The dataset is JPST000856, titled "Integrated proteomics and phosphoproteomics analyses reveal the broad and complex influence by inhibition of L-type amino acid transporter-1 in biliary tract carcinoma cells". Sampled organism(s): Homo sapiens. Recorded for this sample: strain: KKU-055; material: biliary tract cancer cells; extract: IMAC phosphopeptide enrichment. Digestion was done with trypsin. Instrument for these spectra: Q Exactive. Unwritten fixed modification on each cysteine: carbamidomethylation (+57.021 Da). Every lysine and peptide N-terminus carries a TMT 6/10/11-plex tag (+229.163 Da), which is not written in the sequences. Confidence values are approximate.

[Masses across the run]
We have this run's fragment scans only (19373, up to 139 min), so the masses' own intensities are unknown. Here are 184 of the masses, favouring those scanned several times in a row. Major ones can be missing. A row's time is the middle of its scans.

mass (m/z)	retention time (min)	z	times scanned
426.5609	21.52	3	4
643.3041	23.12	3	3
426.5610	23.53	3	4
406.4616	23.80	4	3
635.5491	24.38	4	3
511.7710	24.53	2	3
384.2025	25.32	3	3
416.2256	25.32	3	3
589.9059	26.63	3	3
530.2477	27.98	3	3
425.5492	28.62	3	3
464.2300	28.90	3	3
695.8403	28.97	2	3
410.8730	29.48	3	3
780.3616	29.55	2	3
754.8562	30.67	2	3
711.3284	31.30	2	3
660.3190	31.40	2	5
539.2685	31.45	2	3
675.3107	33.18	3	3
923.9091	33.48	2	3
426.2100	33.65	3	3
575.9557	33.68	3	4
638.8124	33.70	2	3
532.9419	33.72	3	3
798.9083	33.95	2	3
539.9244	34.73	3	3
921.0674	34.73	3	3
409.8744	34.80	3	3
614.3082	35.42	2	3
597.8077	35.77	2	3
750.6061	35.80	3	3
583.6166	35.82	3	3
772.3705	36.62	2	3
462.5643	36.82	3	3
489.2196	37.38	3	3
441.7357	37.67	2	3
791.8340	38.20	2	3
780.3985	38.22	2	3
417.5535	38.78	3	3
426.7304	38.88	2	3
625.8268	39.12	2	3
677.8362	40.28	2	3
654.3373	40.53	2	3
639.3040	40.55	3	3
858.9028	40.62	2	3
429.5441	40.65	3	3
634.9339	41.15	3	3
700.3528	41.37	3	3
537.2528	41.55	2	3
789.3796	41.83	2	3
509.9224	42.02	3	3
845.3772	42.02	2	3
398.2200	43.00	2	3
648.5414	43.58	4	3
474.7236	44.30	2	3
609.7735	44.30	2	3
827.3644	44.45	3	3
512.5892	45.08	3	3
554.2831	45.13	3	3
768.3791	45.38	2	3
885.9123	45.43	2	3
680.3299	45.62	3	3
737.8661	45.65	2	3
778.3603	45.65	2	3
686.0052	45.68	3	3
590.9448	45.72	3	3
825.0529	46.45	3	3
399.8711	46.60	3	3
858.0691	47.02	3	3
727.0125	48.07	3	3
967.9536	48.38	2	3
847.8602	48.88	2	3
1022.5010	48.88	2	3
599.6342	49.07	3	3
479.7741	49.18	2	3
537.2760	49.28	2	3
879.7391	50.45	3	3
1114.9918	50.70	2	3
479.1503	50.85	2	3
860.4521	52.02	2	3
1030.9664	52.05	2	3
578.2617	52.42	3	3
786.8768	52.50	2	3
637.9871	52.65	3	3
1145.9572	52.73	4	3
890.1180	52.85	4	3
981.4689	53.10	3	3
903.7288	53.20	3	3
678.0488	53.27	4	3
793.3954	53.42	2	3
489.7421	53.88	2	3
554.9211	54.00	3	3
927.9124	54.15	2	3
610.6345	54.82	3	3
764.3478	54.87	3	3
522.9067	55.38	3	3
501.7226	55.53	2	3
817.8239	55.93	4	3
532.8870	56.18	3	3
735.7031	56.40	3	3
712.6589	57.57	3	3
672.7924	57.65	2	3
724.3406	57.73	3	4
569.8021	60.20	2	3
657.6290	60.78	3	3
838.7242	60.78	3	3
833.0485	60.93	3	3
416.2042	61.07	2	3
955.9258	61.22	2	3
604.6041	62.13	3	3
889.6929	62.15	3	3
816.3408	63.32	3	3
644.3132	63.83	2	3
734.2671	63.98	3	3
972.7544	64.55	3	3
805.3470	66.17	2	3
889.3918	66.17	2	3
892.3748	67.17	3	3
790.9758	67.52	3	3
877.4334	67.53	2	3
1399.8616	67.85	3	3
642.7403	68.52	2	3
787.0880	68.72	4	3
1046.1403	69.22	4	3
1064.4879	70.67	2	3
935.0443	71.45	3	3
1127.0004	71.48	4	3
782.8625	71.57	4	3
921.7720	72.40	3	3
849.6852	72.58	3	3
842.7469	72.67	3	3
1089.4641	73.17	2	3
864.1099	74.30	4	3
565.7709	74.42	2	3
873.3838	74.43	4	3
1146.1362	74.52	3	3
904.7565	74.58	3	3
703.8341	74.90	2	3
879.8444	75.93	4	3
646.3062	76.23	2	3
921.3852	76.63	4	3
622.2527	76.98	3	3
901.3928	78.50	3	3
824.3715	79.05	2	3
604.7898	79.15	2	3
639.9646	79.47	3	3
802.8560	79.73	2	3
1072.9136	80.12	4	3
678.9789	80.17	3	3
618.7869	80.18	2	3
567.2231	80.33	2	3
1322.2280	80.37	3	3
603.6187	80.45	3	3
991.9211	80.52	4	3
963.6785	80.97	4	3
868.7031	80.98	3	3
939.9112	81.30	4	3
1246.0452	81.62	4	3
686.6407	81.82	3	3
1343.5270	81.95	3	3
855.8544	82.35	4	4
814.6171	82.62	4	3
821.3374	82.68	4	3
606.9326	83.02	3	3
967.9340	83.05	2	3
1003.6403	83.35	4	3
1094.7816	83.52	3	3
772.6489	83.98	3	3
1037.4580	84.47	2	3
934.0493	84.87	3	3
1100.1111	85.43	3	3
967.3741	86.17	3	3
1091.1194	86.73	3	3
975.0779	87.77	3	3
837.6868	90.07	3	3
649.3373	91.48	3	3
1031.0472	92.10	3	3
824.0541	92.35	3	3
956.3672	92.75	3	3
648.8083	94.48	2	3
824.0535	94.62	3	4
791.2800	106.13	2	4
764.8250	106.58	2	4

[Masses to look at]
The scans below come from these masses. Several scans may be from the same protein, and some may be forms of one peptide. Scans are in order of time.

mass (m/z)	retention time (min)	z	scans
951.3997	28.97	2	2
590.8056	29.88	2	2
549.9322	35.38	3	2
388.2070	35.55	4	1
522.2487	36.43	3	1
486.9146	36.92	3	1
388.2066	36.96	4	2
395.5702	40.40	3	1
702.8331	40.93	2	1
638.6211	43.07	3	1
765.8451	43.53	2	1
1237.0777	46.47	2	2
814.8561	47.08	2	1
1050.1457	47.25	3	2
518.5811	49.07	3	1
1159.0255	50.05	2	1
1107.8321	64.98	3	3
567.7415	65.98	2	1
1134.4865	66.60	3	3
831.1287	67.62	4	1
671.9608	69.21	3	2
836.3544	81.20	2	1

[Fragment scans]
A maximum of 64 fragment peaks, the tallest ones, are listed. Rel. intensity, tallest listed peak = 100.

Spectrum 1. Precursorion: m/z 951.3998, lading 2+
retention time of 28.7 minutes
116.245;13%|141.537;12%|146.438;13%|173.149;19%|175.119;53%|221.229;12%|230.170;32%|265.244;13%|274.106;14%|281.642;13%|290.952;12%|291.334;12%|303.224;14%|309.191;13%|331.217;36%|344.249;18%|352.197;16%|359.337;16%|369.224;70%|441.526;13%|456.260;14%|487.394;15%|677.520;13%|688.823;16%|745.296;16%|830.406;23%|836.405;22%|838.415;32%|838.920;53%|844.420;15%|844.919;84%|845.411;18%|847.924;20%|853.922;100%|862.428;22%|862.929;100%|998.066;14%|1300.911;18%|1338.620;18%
Fragment assignments: 175.119: y1, 369.224: y3, 331.217: b1, 352.197: y3-NH3, 303.224: a1, 230.170: tag ion
Leading candidate: TPS[+79.9663]RHSCSGSS[+79.9663]PPR
Certainty: 10%
Could also be: TPSRHSCS[+79.9663]GSS[+79.9663]PPR (5%); TPSRHS[+79.9663]CSGSS[+79.9663]PPR (5%); TPS[+79.9663]RHSCSGS[+79.9663]SPPR (5%)
The fragments leave the site open.
Source protein: Serine/arginine repetitive matrix protein 2 (SRRM2, Q9UQ35), if the peptide is right

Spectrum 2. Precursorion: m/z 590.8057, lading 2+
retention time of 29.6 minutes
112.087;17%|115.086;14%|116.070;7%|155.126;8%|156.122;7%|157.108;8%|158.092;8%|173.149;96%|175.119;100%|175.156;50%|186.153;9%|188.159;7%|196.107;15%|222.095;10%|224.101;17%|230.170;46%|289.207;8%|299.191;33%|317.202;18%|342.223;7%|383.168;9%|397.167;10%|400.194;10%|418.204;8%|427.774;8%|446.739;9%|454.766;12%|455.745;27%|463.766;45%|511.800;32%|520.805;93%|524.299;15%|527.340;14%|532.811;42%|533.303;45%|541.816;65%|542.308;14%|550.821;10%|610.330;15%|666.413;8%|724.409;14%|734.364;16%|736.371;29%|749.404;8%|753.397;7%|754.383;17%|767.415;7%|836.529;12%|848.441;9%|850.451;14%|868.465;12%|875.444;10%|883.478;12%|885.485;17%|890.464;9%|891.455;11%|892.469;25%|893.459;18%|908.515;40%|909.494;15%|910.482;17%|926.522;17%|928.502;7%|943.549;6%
Fragment assignments: 175.119: y1, 418.204: y3, 397.167: b1, 891.455: b5, 157.108: y1-H2O, 158.092: y1-NH3, 400.194: y3-H2O, 767.415: y6-NH3, 908.515: b6-H3PO4, 454.766: b6-H3PO4^2+, 541.816: p-H3PO4^2+, 610.330: internal PIRQD, 112.087: R-NH3 immonium, 230.170: tag ion
Leading candidate: S[+79.9663]PIRQDR
Certainty: 98%
Source protein: Serine/arginine repetitive matrix protein 2 (SRRM2, Q9UQ35)

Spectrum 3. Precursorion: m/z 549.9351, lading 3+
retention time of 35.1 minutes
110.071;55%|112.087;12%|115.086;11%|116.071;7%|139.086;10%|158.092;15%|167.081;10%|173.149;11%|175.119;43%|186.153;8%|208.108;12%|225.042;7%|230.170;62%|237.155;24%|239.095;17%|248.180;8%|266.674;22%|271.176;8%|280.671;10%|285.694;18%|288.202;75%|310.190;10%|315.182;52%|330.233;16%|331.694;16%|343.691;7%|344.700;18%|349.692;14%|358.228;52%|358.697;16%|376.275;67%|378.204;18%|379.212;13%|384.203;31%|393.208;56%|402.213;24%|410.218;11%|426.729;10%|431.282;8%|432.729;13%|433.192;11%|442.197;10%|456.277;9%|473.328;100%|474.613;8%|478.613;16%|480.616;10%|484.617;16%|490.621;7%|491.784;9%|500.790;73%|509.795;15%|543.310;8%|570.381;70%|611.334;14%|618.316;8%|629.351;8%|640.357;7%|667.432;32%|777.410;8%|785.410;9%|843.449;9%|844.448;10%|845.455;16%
Fragment assignments: 376.275: y1, 473.328: y2, 570.381: y3, 285.694: y3^2+, 667.432: y4, 237.155: b2^2+, 280.671: b3^2+, 456.277: b2-NH3, 543.310: b3-NH3, 629.351: b4-H3PO4, 315.182: b4-H3PO4^2+, 358.697: b5-H3PO4^2+, 442.197: b6-H3PO4^2+, 112.087: R-NH3 immonium, 230.170: tag ion
Leading candidate: SRSS[+79.9663]SS[+79.9663]PPPK
Certainty: 90%
Could also be: SRSSS[+79.9663]S[+79.9663]PPPK (5%)
The fragments leave the site open.
Source protein: Serine/arginine repetitive matrix protein 2 (SRRM2, Q9UQ35)

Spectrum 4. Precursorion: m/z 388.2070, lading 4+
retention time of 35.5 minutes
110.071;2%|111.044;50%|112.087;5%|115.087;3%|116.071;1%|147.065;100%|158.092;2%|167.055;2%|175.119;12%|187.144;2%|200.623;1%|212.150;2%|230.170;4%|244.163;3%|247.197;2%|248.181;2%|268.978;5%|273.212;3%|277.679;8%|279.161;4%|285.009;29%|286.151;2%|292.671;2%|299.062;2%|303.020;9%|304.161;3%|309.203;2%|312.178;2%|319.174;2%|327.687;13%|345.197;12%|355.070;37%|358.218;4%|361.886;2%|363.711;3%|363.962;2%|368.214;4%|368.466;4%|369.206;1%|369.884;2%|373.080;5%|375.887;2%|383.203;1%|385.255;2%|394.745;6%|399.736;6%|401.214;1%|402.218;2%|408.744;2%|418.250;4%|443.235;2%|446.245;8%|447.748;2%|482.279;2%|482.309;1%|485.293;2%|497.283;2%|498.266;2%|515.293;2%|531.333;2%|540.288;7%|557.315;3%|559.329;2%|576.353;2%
Fragment assignments: 175.119: y1, 304.161: y2, 557.315: y4, 279.161: y4^2+, 327.687: y5^2+, 345.197: b1, 446.245: b2, 559.329: b3, 358.218: b4^2+, 158.092: y1-NH3, 286.151: y2-H2O, 443.235: y3-NH3, 540.288: y4-NH3, 319.174: y5-NH3^2+, 369.206: y6-H3PO4^2+, 399.736: b5-H3PO4^2+, 418.250: a2, 531.333: a3, 363.711: p-H3PO4^4+, 383.203: internal PRE, 112.087: R-NH3 immonium, 230.170: tag ion, 363.962: p-H3PO4^4+ iso1
Leading candidate: DTLRT[+79.9663]PPRER
Certainty: 99%
Source protein: Serine/arginine repetitive matrix protein 2 (SRRM2, Q9UQ35)

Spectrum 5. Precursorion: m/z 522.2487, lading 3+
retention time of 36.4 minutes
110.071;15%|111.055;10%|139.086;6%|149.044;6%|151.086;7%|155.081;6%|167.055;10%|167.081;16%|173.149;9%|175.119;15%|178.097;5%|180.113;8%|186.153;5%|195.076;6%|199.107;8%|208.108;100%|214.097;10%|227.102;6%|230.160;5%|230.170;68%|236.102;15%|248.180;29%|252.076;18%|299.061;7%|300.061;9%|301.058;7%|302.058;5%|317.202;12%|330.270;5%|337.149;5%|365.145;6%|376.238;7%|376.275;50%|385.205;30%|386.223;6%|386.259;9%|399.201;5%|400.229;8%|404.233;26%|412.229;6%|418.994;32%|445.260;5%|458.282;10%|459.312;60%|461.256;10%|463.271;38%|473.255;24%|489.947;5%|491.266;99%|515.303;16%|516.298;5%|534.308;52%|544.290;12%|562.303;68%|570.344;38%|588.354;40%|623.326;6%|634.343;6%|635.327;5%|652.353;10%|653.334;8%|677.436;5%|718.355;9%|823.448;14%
Fragment assignments: 376.275: y1, 652.353: y3, 317.202: b1, 404.233: b2, 491.266: b3, 562.303: b4, 459.312: y2-CH4SO, 588.354: y3-CH4SO, 634.343: y3-H2O, 635.327: y3-NH3, 386.223: b2-H2O, 473.255: b3-H2O, 544.290: b4-H2O, 718.355: b6-H3PO4, 376.238: a2, 463.271: a3, 534.308: a4, 230.170: tag ion
Leading candidate: SSSASS[+79.9663]PEM[+15.9949]K
Certainty: 85%
Could also be: SSSAS[+79.9663]SPEM[+15.9949]K (10%)
The fragments leave the site open.
Source protein: Serine/arginine repetitive matrix protein 2 (SRRM2, Q9UQ35)

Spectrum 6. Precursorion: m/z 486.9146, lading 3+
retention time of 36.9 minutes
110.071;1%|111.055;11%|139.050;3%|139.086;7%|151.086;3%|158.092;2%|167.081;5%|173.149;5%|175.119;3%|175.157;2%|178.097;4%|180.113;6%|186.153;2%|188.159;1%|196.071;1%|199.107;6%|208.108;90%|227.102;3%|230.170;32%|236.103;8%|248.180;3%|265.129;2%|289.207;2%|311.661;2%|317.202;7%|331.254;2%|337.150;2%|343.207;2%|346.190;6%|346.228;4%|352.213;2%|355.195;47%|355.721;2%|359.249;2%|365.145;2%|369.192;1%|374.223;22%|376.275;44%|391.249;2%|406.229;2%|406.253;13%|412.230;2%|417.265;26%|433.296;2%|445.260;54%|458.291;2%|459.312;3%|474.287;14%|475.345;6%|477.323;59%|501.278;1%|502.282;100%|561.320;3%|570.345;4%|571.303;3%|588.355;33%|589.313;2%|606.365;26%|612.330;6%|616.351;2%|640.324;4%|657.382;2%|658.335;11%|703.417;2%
Fragment assignments: 376.275: y1, 477.323: y2, 606.365: y3, 703.417: y4, 352.213: y4^2+, 317.202: b1, 374.223: b2, 445.260: b3, 502.282: b4, 589.313: b5, 359.249: y1-NH3, 459.312: y2-H2O, 588.355: y3-H2O, 343.207: y4-H2O^2+, 571.303: b5-H2O, 658.335: b6-H3PO4, 289.207: a1, 346.228: a2, 417.265: a3, 474.287: a4, 561.320: a5, 199.107: internal PE-CO, 227.102: internal PE, 230.170: tag ion
Leading candidate: SGAGSS[+79.9663]PETK
Certainty: 98%
Source protein: Serine/arginine repetitive matrix protein 2 (SRRM2, Q9UQ35)

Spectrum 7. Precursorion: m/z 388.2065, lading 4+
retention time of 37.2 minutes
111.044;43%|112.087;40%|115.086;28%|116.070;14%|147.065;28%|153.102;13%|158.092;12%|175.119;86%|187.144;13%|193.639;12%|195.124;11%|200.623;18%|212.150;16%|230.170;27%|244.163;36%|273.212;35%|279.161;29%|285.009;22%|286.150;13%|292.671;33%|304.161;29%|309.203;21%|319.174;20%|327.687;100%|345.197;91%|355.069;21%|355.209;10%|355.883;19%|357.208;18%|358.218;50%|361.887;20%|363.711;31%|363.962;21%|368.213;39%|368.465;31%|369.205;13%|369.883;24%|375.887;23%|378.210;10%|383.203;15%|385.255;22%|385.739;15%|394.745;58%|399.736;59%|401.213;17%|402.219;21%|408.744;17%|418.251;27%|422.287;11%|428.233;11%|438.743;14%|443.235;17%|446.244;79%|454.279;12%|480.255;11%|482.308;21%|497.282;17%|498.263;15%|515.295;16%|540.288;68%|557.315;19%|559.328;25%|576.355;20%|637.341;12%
The same precursor as scan 4, but 2 min later. The peaks in common include that scan's b2, b3, b4^2+, y1, y2, y4, y4^2+ and y5^2+.
Fragment assignments: 175.119: y1, 304.161: y2, 557.315: y4, 279.161: y4^2+, 327.687: y5^2+, 345.197: b1, 446.244: b2, 559.328: b3, 358.218: b4^2+, 158.092: y1-NH3, 286.150: y2-H2O, 443.235: y3-NH3, 540.288: y4-NH3, 637.341: y5-NH3, 319.174: y5-NH3^2+, 369.205: y6-H3PO4^2+, 428.233: b2-H2O, 399.736: b5-H3PO4^2+, 418.251: a2, 363.711: p-H3PO4^4+, 383.203: internal PRE, 480.255: internal PPRE, 112.087: R-NH3 immonium, 230.170: tag ion, 363.962: p-H3PO4^4+ iso1
Leading candidate: DTLRT[+79.9663]PPRER
Certainty: 99%
Source protein: Serine/arginine repetitive matrix protein 2 (SRRM2, Q9UQ35)

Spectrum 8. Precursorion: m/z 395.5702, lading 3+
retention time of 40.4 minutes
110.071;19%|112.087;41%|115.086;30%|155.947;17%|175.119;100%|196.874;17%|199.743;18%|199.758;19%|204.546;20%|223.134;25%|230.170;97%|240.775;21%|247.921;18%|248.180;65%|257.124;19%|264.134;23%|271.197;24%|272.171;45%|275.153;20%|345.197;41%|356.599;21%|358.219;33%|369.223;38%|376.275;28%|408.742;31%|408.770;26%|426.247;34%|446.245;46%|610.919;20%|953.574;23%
Relative to scan 7, this peptide measures about 365.11 Da lighter. The peaks in common include that scan's b1, b2, b4^2+ and y1.
Fragment assignments: 175.119: y1, 272.171: y2, 369.223: y3, 345.197: b1, 446.245: b2, 358.219: b4^2+, 408.742: b5^2+, 112.087: R-NH3 immonium, 230.170: tag ion
Leading candidate: DTLRTPPR
Certainty: 99%
Source protein: Serine/arginine repetitive matrix protein 2 (SRRM2, Q9UQ35)

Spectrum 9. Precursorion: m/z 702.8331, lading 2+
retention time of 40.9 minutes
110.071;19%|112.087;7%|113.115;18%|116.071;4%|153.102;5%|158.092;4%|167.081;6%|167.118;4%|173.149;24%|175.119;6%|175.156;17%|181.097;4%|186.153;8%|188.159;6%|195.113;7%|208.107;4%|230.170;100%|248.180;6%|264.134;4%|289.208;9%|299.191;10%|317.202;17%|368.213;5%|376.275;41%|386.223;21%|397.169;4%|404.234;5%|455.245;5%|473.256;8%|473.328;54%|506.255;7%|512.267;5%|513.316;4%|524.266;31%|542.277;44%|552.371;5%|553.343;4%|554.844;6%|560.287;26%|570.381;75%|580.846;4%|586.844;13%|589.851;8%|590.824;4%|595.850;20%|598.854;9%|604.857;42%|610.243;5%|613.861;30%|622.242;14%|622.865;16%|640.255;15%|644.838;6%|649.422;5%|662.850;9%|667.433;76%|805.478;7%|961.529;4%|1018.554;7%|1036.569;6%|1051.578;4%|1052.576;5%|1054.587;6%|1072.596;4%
Relative to scan 3, the neutral mass is about 243.13 Da lighter. Recurring here: that scan's y1, y2, y3 and y4.
Fragment assignments: 376.275: y1, 473.328: y2, 570.381: y3, 667.433: y4, 317.202: b1, 404.234: b2, 552.371: y3-H2O, 649.422: y4-H2O, 386.223: b2-H2O, 473.256: b3-H3PO4, 640.255: b4-H3PO4, 289.208: a1, 230.170: tag ion
Leading candidate: SSS[+79.9663]S[+79.9663]PPPK
Certainty: 90%
Could also be: SS[+79.9663]SS[+79.9663]PPPK (5%)
The fragments leave the site open.
Source protein: Serine/arginine repetitive matrix protein 2 (SRRM2, Q9UQ35)

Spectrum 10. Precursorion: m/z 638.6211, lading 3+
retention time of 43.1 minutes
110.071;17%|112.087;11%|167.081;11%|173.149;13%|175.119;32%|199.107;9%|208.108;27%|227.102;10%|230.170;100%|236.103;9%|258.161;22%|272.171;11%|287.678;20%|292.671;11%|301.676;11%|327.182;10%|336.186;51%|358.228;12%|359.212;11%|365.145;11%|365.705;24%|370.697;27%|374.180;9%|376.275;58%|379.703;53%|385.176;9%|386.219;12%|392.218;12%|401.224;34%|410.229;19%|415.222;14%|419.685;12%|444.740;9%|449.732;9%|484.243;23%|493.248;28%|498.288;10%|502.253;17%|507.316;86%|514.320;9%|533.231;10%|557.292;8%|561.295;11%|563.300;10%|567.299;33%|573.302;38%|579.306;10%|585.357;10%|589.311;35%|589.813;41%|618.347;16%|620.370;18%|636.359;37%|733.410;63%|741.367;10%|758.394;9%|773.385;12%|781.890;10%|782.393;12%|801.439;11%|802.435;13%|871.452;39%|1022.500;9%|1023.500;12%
Fragment assignments: 376.275: y1, 507.316: y2, 636.359: y3, 733.410: y4, 359.212: b1, 258.161: b2^2+, 301.676: b3^2+, 385.176: b4^2+, 618.347: y3-H2O, 802.435: y5-H3PO4, 498.288: b2-NH3, 292.671: b3-H2O^2+, 336.186: b4-H3PO4^2+, 758.394: b5-H3PO4, 379.703: b5-H3PO4^2+, 419.685: b5-H2O^2+, 415.222: b6-H3PO4^2+, 112.087: R-NH3 immonium, 230.170: tag ion
Leading candidate: ERSS[+79.9663]SASS[+79.9663]PEMK
Certainty: 60%
Could also be: ERS[+79.9663]SSASS[+79.9663]PEMK (25%); ERSS[+79.9663]SAS[+79.9663]SPEMK (10%)
The fragments leave the site open.
Source protein: Serine/arginine repetitive matrix protein 2 (SRRM2, Q9UQ35)

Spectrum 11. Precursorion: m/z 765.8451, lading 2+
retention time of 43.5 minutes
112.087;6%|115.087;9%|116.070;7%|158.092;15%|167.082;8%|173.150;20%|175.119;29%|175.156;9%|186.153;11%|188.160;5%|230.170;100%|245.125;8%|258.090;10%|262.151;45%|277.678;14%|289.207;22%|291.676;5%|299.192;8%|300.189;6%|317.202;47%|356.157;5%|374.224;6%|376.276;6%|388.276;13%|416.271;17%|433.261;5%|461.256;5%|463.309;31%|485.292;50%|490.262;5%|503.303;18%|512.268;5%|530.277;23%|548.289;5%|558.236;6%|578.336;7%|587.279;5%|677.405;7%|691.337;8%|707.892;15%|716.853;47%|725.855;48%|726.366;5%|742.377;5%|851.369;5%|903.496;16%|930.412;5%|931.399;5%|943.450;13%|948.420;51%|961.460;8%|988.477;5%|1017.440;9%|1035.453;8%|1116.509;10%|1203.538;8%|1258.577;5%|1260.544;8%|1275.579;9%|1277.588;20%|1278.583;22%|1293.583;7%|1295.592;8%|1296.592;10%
Fragment assignments: 175.119: y1, 262.151: y2, 490.262: y4, 691.337: y6, 851.369: y7, 948.420: y8, 317.202: b1, 416.271: b2, 158.092: y1-NH3, 245.125: y2-NH3, 587.279: y5-NH3, 930.412: y8-H2O, 931.399: y8-NH3, 1017.440: y9-H3PO4, 1116.509: y10-H3PO4, 485.292: b3-H3PO4, 742.377: b5-H3PO4, 943.450: b7-H3PO4, 289.207: a1, 388.276: a2, 716.853: p-H3PO4^2+, 258.090: internal PC, 558.236: internal PCSNV, 112.087: R-NH3 immonium, 230.170: tag ion
Leading candidate: SVS[+79.9663]PCSNVESR
Certainty: 99%
Source protein: Serine/arginine repetitive matrix protein 2 (SRRM2, Q9UQ35)

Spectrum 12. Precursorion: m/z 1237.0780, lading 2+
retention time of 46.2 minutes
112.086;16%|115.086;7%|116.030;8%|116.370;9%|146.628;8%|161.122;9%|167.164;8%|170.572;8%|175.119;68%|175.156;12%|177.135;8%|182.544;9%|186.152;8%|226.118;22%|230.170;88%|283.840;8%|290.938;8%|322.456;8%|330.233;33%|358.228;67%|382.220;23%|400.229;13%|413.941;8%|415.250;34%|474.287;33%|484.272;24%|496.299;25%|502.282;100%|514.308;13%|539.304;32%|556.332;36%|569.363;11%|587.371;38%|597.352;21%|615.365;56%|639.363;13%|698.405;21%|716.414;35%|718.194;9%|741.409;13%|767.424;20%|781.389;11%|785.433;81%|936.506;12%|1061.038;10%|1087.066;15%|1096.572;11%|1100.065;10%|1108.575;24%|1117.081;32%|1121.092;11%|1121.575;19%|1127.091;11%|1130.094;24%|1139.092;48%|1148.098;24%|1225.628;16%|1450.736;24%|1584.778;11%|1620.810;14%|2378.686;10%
Fragment assignments: 175.119: y1, 556.332: y4, 358.228: b1, 415.250: b2, 502.282: b3, 615.365: b4, 716.414: b5, 539.304: y4-NH3, 639.363: y5-H3PO4, 484.272: b3-H2O, 597.352: b4-H2O, 698.405: b5-H2O, 785.433: b6-H3PO4, 330.233: a1, 474.287: a3, 587.371: a4, 226.118: internal PQ, 382.220: internal PQR, 112.086: R-NH3 immonium, 230.170: tag ion
Leading candidate: QGSITS[+79.9663]PQANEQSVT[+79.9663]PQRR
Certainty: 90%
Could also be: QGSITSPQANEQS[+79.9663]VT[+79.9663]PQRR (5%)
The fragments leave the site open.
Source protein: Serine/arginine repetitive matrix protein 2 (SRRM2, Q9UQ35)

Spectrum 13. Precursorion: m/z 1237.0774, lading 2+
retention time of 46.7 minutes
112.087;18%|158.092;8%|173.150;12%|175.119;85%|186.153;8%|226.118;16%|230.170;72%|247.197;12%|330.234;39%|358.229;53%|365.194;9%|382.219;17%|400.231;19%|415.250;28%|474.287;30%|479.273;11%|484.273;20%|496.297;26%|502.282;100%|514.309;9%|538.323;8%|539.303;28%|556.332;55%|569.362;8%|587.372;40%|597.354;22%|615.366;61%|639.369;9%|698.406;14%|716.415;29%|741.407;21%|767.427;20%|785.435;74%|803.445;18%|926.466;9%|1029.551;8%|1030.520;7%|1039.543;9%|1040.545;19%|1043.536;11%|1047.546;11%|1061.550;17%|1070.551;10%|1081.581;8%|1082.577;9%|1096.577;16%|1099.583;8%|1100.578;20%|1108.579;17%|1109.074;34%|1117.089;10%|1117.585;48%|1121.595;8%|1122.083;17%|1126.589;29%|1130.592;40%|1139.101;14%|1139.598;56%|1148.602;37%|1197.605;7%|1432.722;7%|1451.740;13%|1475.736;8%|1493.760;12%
The same precursor as scan 12. A modification may sit on another residue here, which would move the fragments between the two sites. Shared peaks include that scan's b1, b2, b3, b4, b5, y1 and y4.
Fragment assignments: 175.119: y1, 556.332: y4, 358.229: b1, 415.250: b2, 502.282: b3, 615.366: b4, 716.415: b5, 803.445: b6, 158.092: y1-NH3, 538.323: y4-H2O, 539.303: y4-NH3, 639.369: y5-H3PO4, 484.273: b3-H2O, 597.354: b4-H2O, 698.406: b5-H2O, 785.435: b6-H2O, 1081.581: b9-H2O, 1082.577: b9-NH3, 330.234: a1, 474.287: a3, 587.372: a4, 226.118: internal PQ, 382.219: internal PQR, 112.087: R-NH3 immonium, 230.170: tag ion
Leading candidate: QGSITSPQANEQS[+79.9663]VT[+79.9663]PQRR
Certainty: 90%
Could also be: QGSITS[+79.9663]PQANEQSVT[+79.9663]PQRR (10%)
The fragments leave the site open.
Source protein: Serine/arginine repetitive matrix protein 2 (SRRM2, Q9UQ35)

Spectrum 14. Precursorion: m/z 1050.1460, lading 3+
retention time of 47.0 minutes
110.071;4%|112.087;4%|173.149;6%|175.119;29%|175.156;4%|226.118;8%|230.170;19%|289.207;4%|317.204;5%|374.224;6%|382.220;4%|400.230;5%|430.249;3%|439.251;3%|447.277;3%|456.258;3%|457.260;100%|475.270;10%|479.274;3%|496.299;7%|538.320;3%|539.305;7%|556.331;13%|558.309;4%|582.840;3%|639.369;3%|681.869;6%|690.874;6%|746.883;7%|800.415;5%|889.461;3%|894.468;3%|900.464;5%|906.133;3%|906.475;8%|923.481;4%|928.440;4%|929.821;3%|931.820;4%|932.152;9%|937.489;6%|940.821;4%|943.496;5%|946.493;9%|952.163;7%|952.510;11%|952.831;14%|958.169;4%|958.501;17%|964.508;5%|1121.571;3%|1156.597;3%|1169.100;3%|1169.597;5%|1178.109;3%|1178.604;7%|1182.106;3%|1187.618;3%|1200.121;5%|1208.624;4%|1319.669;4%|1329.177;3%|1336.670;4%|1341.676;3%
Fragment assignments: 175.119: y1, 556.331: y4, 317.204: b1, 374.224: b2, 538.320: y4-H2O, 539.305: y4-NH3, 639.369: y5-H3PO4, 746.883: y13-H3PO4^2+, 457.260: b3-H3PO4, 289.207: a1, 382.220: internal PRQ, 479.274: internal PPRQ, 112.087: R-NH3 immonium, 230.170: tag ion
Leading candidate: SGT[+79.9663]PPRQGSITS[+79.9663]PQANEQSVT[+79.9663]PQRR
Certainty: 30%
Could also be: SGTPPRQGS[+79.9663]ITS[+79.9663]PQANEQSVT[+79.9663]PQRR (15%); SGTPPRQGSITS[+79.9663]PQANEQS[+79.9663]VT[+79.9663]PQRR (10%); SGTPPRQGSIT[+79.9663]S[+79.9663]PQANEQSVT[+79.9663]PQRR (10%)
The fragments leave the site open.
Source protein: Serine/arginine repetitive matrix protein 2 (SRRM2, Q9UQ35), if the peptide is right

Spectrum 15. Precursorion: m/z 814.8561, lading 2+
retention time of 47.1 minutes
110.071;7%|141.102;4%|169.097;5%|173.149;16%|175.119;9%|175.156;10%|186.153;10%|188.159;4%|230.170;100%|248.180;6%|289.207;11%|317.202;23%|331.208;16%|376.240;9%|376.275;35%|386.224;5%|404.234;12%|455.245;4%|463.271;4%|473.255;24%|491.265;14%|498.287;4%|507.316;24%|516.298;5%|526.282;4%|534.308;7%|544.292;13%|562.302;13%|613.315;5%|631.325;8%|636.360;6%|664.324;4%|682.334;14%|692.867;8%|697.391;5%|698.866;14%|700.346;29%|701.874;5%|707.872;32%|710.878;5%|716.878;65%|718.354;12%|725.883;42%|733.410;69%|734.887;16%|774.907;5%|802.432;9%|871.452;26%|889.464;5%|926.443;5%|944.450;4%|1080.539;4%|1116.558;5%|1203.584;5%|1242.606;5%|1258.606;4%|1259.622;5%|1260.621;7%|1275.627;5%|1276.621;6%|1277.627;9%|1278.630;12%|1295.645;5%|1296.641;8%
Compared with scan 5, the neutral mass is about 63.97 Da heavier. The peaks in common include scan 5's b1, b2, b3, b4 and y1.
Fragment assignments: 376.275: y1, 507.316: y2, 636.360: y3, 733.410: y4, 317.202: b1, 404.234: b2, 491.265: b3, 562.302: b4, 802.432: y5-H3PO4, 386.224: b2-H2O, 473.255: b3-H2O, 544.292: b4-H2O, 631.325: b5-H3PO4, 289.207: a1, 376.240: a2, 463.271: a3, 534.308: a4, 230.170: tag ion
Leading candidate: SSSAS[+79.9663]S[+79.9663]PEMK
Certainty: 90%
Could also be: SSS[+79.9663]ASS[+79.9663]PEMK (5%)
The fragments leave the site open.
Source protein: Serine/arginine repetitive matrix protein 2 (SRRM2, Q9UQ35)

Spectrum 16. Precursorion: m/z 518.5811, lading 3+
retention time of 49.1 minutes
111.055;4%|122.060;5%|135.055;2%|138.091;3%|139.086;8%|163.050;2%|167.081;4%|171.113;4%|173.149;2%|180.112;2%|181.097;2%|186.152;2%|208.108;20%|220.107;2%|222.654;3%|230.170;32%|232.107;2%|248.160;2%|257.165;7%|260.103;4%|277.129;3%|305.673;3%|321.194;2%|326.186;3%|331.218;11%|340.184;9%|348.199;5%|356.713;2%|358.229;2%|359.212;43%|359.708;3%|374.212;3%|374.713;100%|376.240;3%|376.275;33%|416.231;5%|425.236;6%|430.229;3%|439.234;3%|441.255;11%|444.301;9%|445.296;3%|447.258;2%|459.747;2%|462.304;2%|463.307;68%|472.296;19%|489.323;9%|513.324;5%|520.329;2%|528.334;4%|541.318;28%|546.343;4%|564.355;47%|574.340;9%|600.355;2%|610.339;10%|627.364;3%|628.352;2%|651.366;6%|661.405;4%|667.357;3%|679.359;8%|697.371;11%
Fragment assignments: 376.275: y1, 463.307: y2, 564.355: y3, 661.405: y4, 359.212: b1, 472.296: b2, 445.296: y2-H2O, 546.343: y3-H2O, 541.318: b3-H3PO4, 628.352: b4-H3PO4, 331.218: a1, 444.301: a2, 230.170: tag ion
Leading candidate: EIS[+79.9663]SS[+79.9663]PTSK
Certainty: 70%
Could also be: EISS[+79.9663]S[+79.9663]PTSK (25%)
The fragments leave the site open.
Source protein: Serine/arginine repetitive matrix protein 2 (SRRM2, Q9UQ35)

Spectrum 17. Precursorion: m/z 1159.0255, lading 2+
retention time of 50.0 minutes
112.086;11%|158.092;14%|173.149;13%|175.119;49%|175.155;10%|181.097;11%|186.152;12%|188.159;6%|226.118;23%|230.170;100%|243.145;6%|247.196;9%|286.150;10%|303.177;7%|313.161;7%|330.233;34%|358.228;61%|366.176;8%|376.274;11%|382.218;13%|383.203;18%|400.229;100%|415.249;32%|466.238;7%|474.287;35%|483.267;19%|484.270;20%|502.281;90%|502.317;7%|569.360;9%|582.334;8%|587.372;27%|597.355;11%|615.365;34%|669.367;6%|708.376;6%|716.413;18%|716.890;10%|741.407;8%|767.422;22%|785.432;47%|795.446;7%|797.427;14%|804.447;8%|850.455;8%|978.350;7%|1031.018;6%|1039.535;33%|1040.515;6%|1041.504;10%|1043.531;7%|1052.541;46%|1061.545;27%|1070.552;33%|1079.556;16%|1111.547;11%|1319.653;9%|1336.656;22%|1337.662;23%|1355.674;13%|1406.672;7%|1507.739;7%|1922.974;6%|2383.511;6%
Compared with scan 13, the neutral mass is about 156.10 Da lighter. Shared peaks include scan 13's b1, b2, b3, b4, b5 and y1. Shifted by that mass: that scan's y4 to 400.229 (y3 here).
Fragment assignments: 175.119: y1, 303.177: y2, 400.229: y3, 358.228: b1, 415.249: b2, 502.281: b3, 615.365: b4, 716.413: b5, 158.092: y1-NH3, 286.150: y2-NH3, 382.218: y3-H2O, 383.203: y3-NH3, 483.267: y4-H3PO4, 582.334: y5-H3PO4, 669.367: y6-H3PO4, 797.427: y7-H3PO4, 1040.515: y9-H3PO4, 1111.547: y10-H3PO4, 1336.656: y12-H3PO4, 484.270: b3-H2O, 597.355: b4-H2O, 785.432: b6-H3PO4, 330.233: a1, 474.287: a3, 587.372: a4, 226.118: internal PQ, 112.086: R-NH3 immonium, 230.170: tag ion, 1337.662: y12-H3PO4 iso1
Leading candidate: QGSITS[+79.9663]PQANEQSVT[+79.9663]PQR
Certainty: 99%
Source protein: Serine/arginine repetitive matrix protein 2 (SRRM2, Q9UQ35)

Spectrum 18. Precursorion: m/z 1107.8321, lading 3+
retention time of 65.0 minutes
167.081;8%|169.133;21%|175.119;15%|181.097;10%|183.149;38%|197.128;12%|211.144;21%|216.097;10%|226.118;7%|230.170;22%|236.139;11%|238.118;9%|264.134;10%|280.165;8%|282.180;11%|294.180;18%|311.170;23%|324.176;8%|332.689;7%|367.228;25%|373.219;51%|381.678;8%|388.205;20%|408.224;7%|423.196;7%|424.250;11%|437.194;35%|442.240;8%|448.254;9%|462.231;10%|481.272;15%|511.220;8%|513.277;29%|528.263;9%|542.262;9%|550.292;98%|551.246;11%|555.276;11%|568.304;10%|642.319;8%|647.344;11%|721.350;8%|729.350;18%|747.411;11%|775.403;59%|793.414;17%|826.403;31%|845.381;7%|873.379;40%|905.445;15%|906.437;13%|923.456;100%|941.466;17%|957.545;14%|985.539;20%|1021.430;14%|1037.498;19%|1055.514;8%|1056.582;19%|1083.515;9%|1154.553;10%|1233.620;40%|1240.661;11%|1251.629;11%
Fragment assignments: 175.119: y1, 373.219: y3, 1021.430: y9, 511.220: y9^2+, 367.228: b1, 424.250: b2, 481.272: b3, 873.379: b6, 437.194: b6^2+, 1083.515: b8, 542.262: b8^2+, 1154.553: b9, 442.240: y4-H3PO4, 513.277: y5-H3PO4, 642.319: y6-H3PO4, 729.350: y7-H3PO4, 826.403: y8-H3PO4, 923.456: y9-H3PO4, 462.231: y9-H3PO4^2+, 1037.498: y10-H3PO4, 1233.620: y12-H3PO4, 550.292: b4-H3PO4, 647.344: b5-H3PO4, 324.176: b5-H3PO4^2+, 775.403: b6-H3PO4, 388.205: b6-H3PO4^2+, 985.539: b8-H3PO4, 1056.582: b9-H3PO4, 845.381: a6, 1055.514: a8, 169.133: internal PV-CO, 183.149: internal PL-CO, 197.128: internal PV, 211.144: internal PL, 216.097: internal SQ, 226.118: internal PQ, 282.180: internal PLA, 311.170: internal PVN, 408.224: internal PVNP, 555.276: internal PLSQE, 230.170: tag ion
Leading candidate: HGGS[+79.9663]PQPLATT[+79.9663]PLSQEPVNPPSEAS[+79.9663]PTR
Certainty: 60%
Could also be: HGGS[+79.9663]PQPLATTPLS[+79.9663]QEPVNPPSEAS[+79.9663]PTR (25%); HGGS[+79.9663]PQPLAT[+79.9663]TPLSQEPVNPPSEAS[+79.9663]PTR (10%)
The fragments leave the site open.
Source protein: Serine/arginine repetitive matrix protein 2 (SRRM2, Q9UQ35)

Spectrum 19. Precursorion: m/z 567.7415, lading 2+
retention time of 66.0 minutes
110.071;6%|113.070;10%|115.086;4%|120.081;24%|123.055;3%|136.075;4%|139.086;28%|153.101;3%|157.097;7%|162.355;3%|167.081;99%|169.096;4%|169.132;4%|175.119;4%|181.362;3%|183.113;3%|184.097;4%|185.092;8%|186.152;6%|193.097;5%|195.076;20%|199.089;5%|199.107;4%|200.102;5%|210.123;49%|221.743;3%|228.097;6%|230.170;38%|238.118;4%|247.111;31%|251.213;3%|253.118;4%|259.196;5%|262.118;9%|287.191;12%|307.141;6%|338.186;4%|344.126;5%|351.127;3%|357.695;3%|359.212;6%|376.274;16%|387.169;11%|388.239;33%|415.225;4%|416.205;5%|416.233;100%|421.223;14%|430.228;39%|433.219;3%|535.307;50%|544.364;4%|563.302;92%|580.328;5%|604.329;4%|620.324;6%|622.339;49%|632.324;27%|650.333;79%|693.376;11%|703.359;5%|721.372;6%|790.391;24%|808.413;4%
Fragment assignments: 247.111: y2, 287.191: b1, 416.233: b2, 563.302: b3, 650.333: b4, 721.372: b5, 387.169: y4-H3PO4, 632.324: b4-H2O, 703.359: b5-H2O, 790.391: b6-H3PO4, 259.196: a1, 388.239: a2, 535.307: a3, 622.339: a4, 693.376: a5, 120.081: F immonium, 230.170: tag ion
Leading candidate: GEFSAS[+79.9663]PM
Certainty: 99%
Source protein: Serine/arginine repetitive matrix protein 2 (SRRM2, Q9UQ35)

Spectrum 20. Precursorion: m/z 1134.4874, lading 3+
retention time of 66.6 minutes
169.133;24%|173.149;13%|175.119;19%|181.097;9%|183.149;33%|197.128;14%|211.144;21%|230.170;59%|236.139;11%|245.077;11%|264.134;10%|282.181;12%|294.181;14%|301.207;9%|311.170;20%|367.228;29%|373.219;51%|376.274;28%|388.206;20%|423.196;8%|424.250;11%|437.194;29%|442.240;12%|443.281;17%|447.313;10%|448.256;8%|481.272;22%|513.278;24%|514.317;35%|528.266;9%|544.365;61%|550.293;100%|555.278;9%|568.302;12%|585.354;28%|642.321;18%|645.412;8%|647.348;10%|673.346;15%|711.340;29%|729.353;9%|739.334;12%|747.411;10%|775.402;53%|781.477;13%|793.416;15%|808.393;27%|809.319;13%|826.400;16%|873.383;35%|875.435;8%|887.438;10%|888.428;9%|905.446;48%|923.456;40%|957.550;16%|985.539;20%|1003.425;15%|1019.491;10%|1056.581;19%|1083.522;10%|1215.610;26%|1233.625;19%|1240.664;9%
Fragment assignments: 175.119: y1, 373.219: y3, 367.228: b1, 424.250: b2, 481.272: b3, 873.383: b6, 437.194: b6^2+, 1083.522: b8, 442.240: y4-H3PO4, 513.278: y5-H3PO4, 642.321: y6-H3PO4, 729.353: y7-H3PO4, 809.319: y7-H2O, 826.400: y8-H3PO4, 923.456: y9-H3PO4, 1003.425: y9-H2O, 1233.625: y12-H3PO4, 550.293: b4-H3PO4, 647.348: b5-H3PO4, 775.402: b6-H3PO4, 388.206: b6-H3PO4^2+, 985.539: b8-H3PO4, 1056.581: b9-H3PO4, 169.133: internal PV-CO, 183.149: internal PL-CO, 197.128: internal PV, 211.144: internal PL, 282.181: internal PLA, 311.170: internal PVN, 230.170: tag ion
Leading candidate: HGGS[+79.9663]PQPLATT[+79.9663]PLS[+79.9663]QEPVNPPSEAS[+79.9663]PTR
Certainty: 55%
Could also be: HGGS[+79.9663]PQPLAT[+79.9663]T[+79.9663]PLSQEPVNPPSEAS[+79.9663]PTR (30%); HGGS[+79.9663]PQPLAT[+79.9663]TPLS[+79.9663]QEPVNPPSEAS[+79.9663]PTR (10%)
The fragments leave the site open.
Source protein: Serine/arginine repetitive matrix protein 2 (SRRM2, Q9UQ35)

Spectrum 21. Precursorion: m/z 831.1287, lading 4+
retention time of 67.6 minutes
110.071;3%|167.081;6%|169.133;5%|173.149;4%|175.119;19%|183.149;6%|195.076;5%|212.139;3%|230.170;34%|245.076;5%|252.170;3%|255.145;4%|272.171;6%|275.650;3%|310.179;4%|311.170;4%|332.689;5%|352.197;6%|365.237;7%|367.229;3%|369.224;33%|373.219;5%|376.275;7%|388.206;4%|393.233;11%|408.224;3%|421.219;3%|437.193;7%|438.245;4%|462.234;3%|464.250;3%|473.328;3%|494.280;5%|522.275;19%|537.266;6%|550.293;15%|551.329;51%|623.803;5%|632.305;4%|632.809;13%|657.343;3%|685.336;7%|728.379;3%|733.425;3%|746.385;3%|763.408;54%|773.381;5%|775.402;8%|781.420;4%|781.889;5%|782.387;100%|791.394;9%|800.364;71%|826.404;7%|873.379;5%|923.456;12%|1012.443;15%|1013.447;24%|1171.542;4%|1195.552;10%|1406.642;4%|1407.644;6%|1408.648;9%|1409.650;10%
Fragment assignments: 175.119: y1, 373.219: y3, 367.229: b1, 873.379: b6, 437.193: b6^2+, 826.404: y8-H3PO4, 923.456: y9-H3PO4, 462.234: y9-H3PO4^2+, 550.293: b4-H3PO4, 275.650: b4-H3PO4^2+, 775.402: b6-H3PO4, 388.206: b6-H3PO4^2+, 110.071: H immonium, 230.170: tag ion
Leading candidate: HGGS[+79.9663]PQPLATT[+79.9663]PLSQEPVNPPSEAS[+79.9663]PTR
Certainty: 45%
Could also be: HGGS[+79.9663]PQPLATTPLS[+79.9663]QEPVNPPSEAS[+79.9663]PTR (15%); HGGS[+79.9663]PQPLAT[+79.9663]TPLSQEPVNPPSEAS[+79.9663]PTR (10%); HGGS[+79.9663]PQPLATT[+79.9663]PLSQEPVNPPS[+79.9663]EASPTR (10%)
The fragments leave the site open.
Source protein: Serine/arginine repetitive matrix protein 2 (SRRM2, Q9UQ35)

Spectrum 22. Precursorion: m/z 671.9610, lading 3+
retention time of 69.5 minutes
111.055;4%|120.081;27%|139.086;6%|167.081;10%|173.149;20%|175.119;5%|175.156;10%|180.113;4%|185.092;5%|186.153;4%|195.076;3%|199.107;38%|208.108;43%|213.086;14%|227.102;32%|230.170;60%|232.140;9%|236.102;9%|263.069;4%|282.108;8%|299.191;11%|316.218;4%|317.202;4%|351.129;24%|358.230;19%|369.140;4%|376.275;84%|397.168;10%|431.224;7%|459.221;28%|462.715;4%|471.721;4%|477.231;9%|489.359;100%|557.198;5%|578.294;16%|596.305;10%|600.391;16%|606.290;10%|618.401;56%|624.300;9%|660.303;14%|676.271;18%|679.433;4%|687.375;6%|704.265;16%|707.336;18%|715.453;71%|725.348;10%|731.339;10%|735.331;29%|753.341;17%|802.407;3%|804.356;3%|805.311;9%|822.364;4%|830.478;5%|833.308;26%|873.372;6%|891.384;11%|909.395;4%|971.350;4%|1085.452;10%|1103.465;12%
Fragment assignments: 376.275: y1, 489.359: y2, 618.401: y3, 715.453: y4, 358.230: y4^2+, 830.478: y5, 397.168: b1, 557.198: b2, 704.265: b3, 833.308: b4, 600.391: y3-H2O, 459.221: b2-H3PO4, 606.290: b3-H3PO4, 735.331: b4-H3PO4, 822.364: b5-H3PO4, 676.271: a3, 805.311: a4, 185.092: internal PD-CO, 199.107: internal PE-CO, 213.086: internal PD, 227.102: internal PE, 120.081: F immonium, 230.170: tag ion
Leading candidate: S[+79.9663]CFESS[+79.9663]PDPELK
Certainty: 90%
Source protein: Serine/arginine repetitive matrix protein 2 (SRRM2, Q9UQ35)

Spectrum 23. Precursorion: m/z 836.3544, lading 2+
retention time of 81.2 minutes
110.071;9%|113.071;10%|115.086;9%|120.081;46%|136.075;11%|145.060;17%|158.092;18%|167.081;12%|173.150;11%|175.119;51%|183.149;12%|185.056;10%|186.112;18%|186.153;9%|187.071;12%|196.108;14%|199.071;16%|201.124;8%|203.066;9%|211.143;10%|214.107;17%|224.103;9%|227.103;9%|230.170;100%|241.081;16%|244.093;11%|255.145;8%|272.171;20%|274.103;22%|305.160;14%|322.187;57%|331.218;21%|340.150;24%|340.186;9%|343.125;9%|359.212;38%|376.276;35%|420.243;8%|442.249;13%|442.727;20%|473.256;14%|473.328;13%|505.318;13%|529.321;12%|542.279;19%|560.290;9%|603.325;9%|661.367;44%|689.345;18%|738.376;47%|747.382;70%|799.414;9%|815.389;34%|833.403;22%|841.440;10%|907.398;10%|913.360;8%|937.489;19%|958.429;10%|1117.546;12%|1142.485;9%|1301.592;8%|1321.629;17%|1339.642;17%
Fragment assignments: 175.119: y1, 322.187: y2, 661.367: y5, 359.212: b1, 473.256: b2, 158.092: y1-NH3, 305.160: y2-NH3, 542.279: b3-H3PO4, 689.345: b4-H3PO4, 913.360: b6-H3PO4, 331.218: a1, 340.186: internal PLE, 120.081: F immonium, 230.170: tag ion
Leading candidate: ENS[+79.9663]FGS[+79.9663]PLEFR
Certainty: 99%
Source protein: Serine/arginine repetitive matrix protein 2 (SRRM2, Q9UQ35)

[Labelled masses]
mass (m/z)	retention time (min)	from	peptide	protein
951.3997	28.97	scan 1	TPS[+79.9663]RHSCSGSS[+79.9663]PPR (only a guess)	SRRM2, if the peptide is right
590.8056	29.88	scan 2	S[+79.9663]PIRQDR	SRRM2
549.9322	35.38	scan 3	SRSS[+79.9663]SS[+79.9663]PPPK (site uncertain)	SRRM2
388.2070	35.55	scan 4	DTLRT[+79.9663]PPRER	SRRM2
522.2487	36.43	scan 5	SSSASS[+79.9663]PEM[+15.9949]K (site uncertain)	SRRM2
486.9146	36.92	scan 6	SGAGSS[+79.9663]PETK	SRRM2
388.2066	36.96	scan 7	DTLRT[+79.9663]PPRER	SRRM2
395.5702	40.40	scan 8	DTLRTPPR	SRRM2
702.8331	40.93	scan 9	SSS[+79.9663]S[+79.9663]PPPK (site uncertain)	SRRM2
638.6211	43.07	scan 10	ERSS[+79.9663]SASS[+79.9663]PEMK (site uncertain)	SRRM2
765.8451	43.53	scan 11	SVS[+79.9663]PCSNVESR	SRRM2
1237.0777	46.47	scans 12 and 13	QGSITS[+79.9663]PQANEQSVT[+79.9663]PQRR (site uncertain)	SRRM2
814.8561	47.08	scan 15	SSSAS[+79.9663]S[+79.9663]PEMK (site uncertain)	SRRM2
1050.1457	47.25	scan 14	SGT[+79.9663]PPRQGSITS[+79.9663]PQANEQSVT[+79.9663]PQRR (only a guess)	SRRM2, if the peptide is right
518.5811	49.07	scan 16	EIS[+79.9663]SS[+79.9663]PTSK (site uncertain)	SRRM2
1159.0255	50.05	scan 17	QGSITS[+79.9663]PQANEQSVT[+79.9663]PQR	SRRM2
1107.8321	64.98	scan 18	HGGS[+79.9663]PQPLATT[+79.9663]PLSQEPVNPPSEAS[+79.9663]PTR (site uncertain)	SRRM2
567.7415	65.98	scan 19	GEFSAS[+79.9663]PM	SRRM2
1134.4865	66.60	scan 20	HGGS[+79.9663]PQPLATT[+79.9663]PLS[+79.9663]QEPVNPPSEAS[+79.9663]PTR (site uncertain)	SRRM2
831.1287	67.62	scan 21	HGGS[+79.9663]PQPLATT[+79.9663]PLSQEPVNPPSEAS[+79.9663]PTR (site uncertain)	SRRM2
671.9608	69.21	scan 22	S[+79.9663]CFESS[+79.9663]PDPELK	SRRM2
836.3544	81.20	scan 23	ENS[+79.9663]FGS[+79.9663]PLEFR	SRRM2

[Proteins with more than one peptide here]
- Scans 2, 3, 4, 5, 6, 7, 8, 9, 10, 11, 12, 13, 15, 16, 17, 18, 19, 20, 21, 22 and 23: 16 peptides of Serine/arginine repetitive matrix protein 2 (SRRM2, Q9UQ35). These scans cover residues 374-401, 452-460, 815-824, 852-882, 952-962, 1112-1126, 1204-1223, 1324-1334 and 1417-1428 of its 2752 residues. Scans 1 and 14 may belong here too.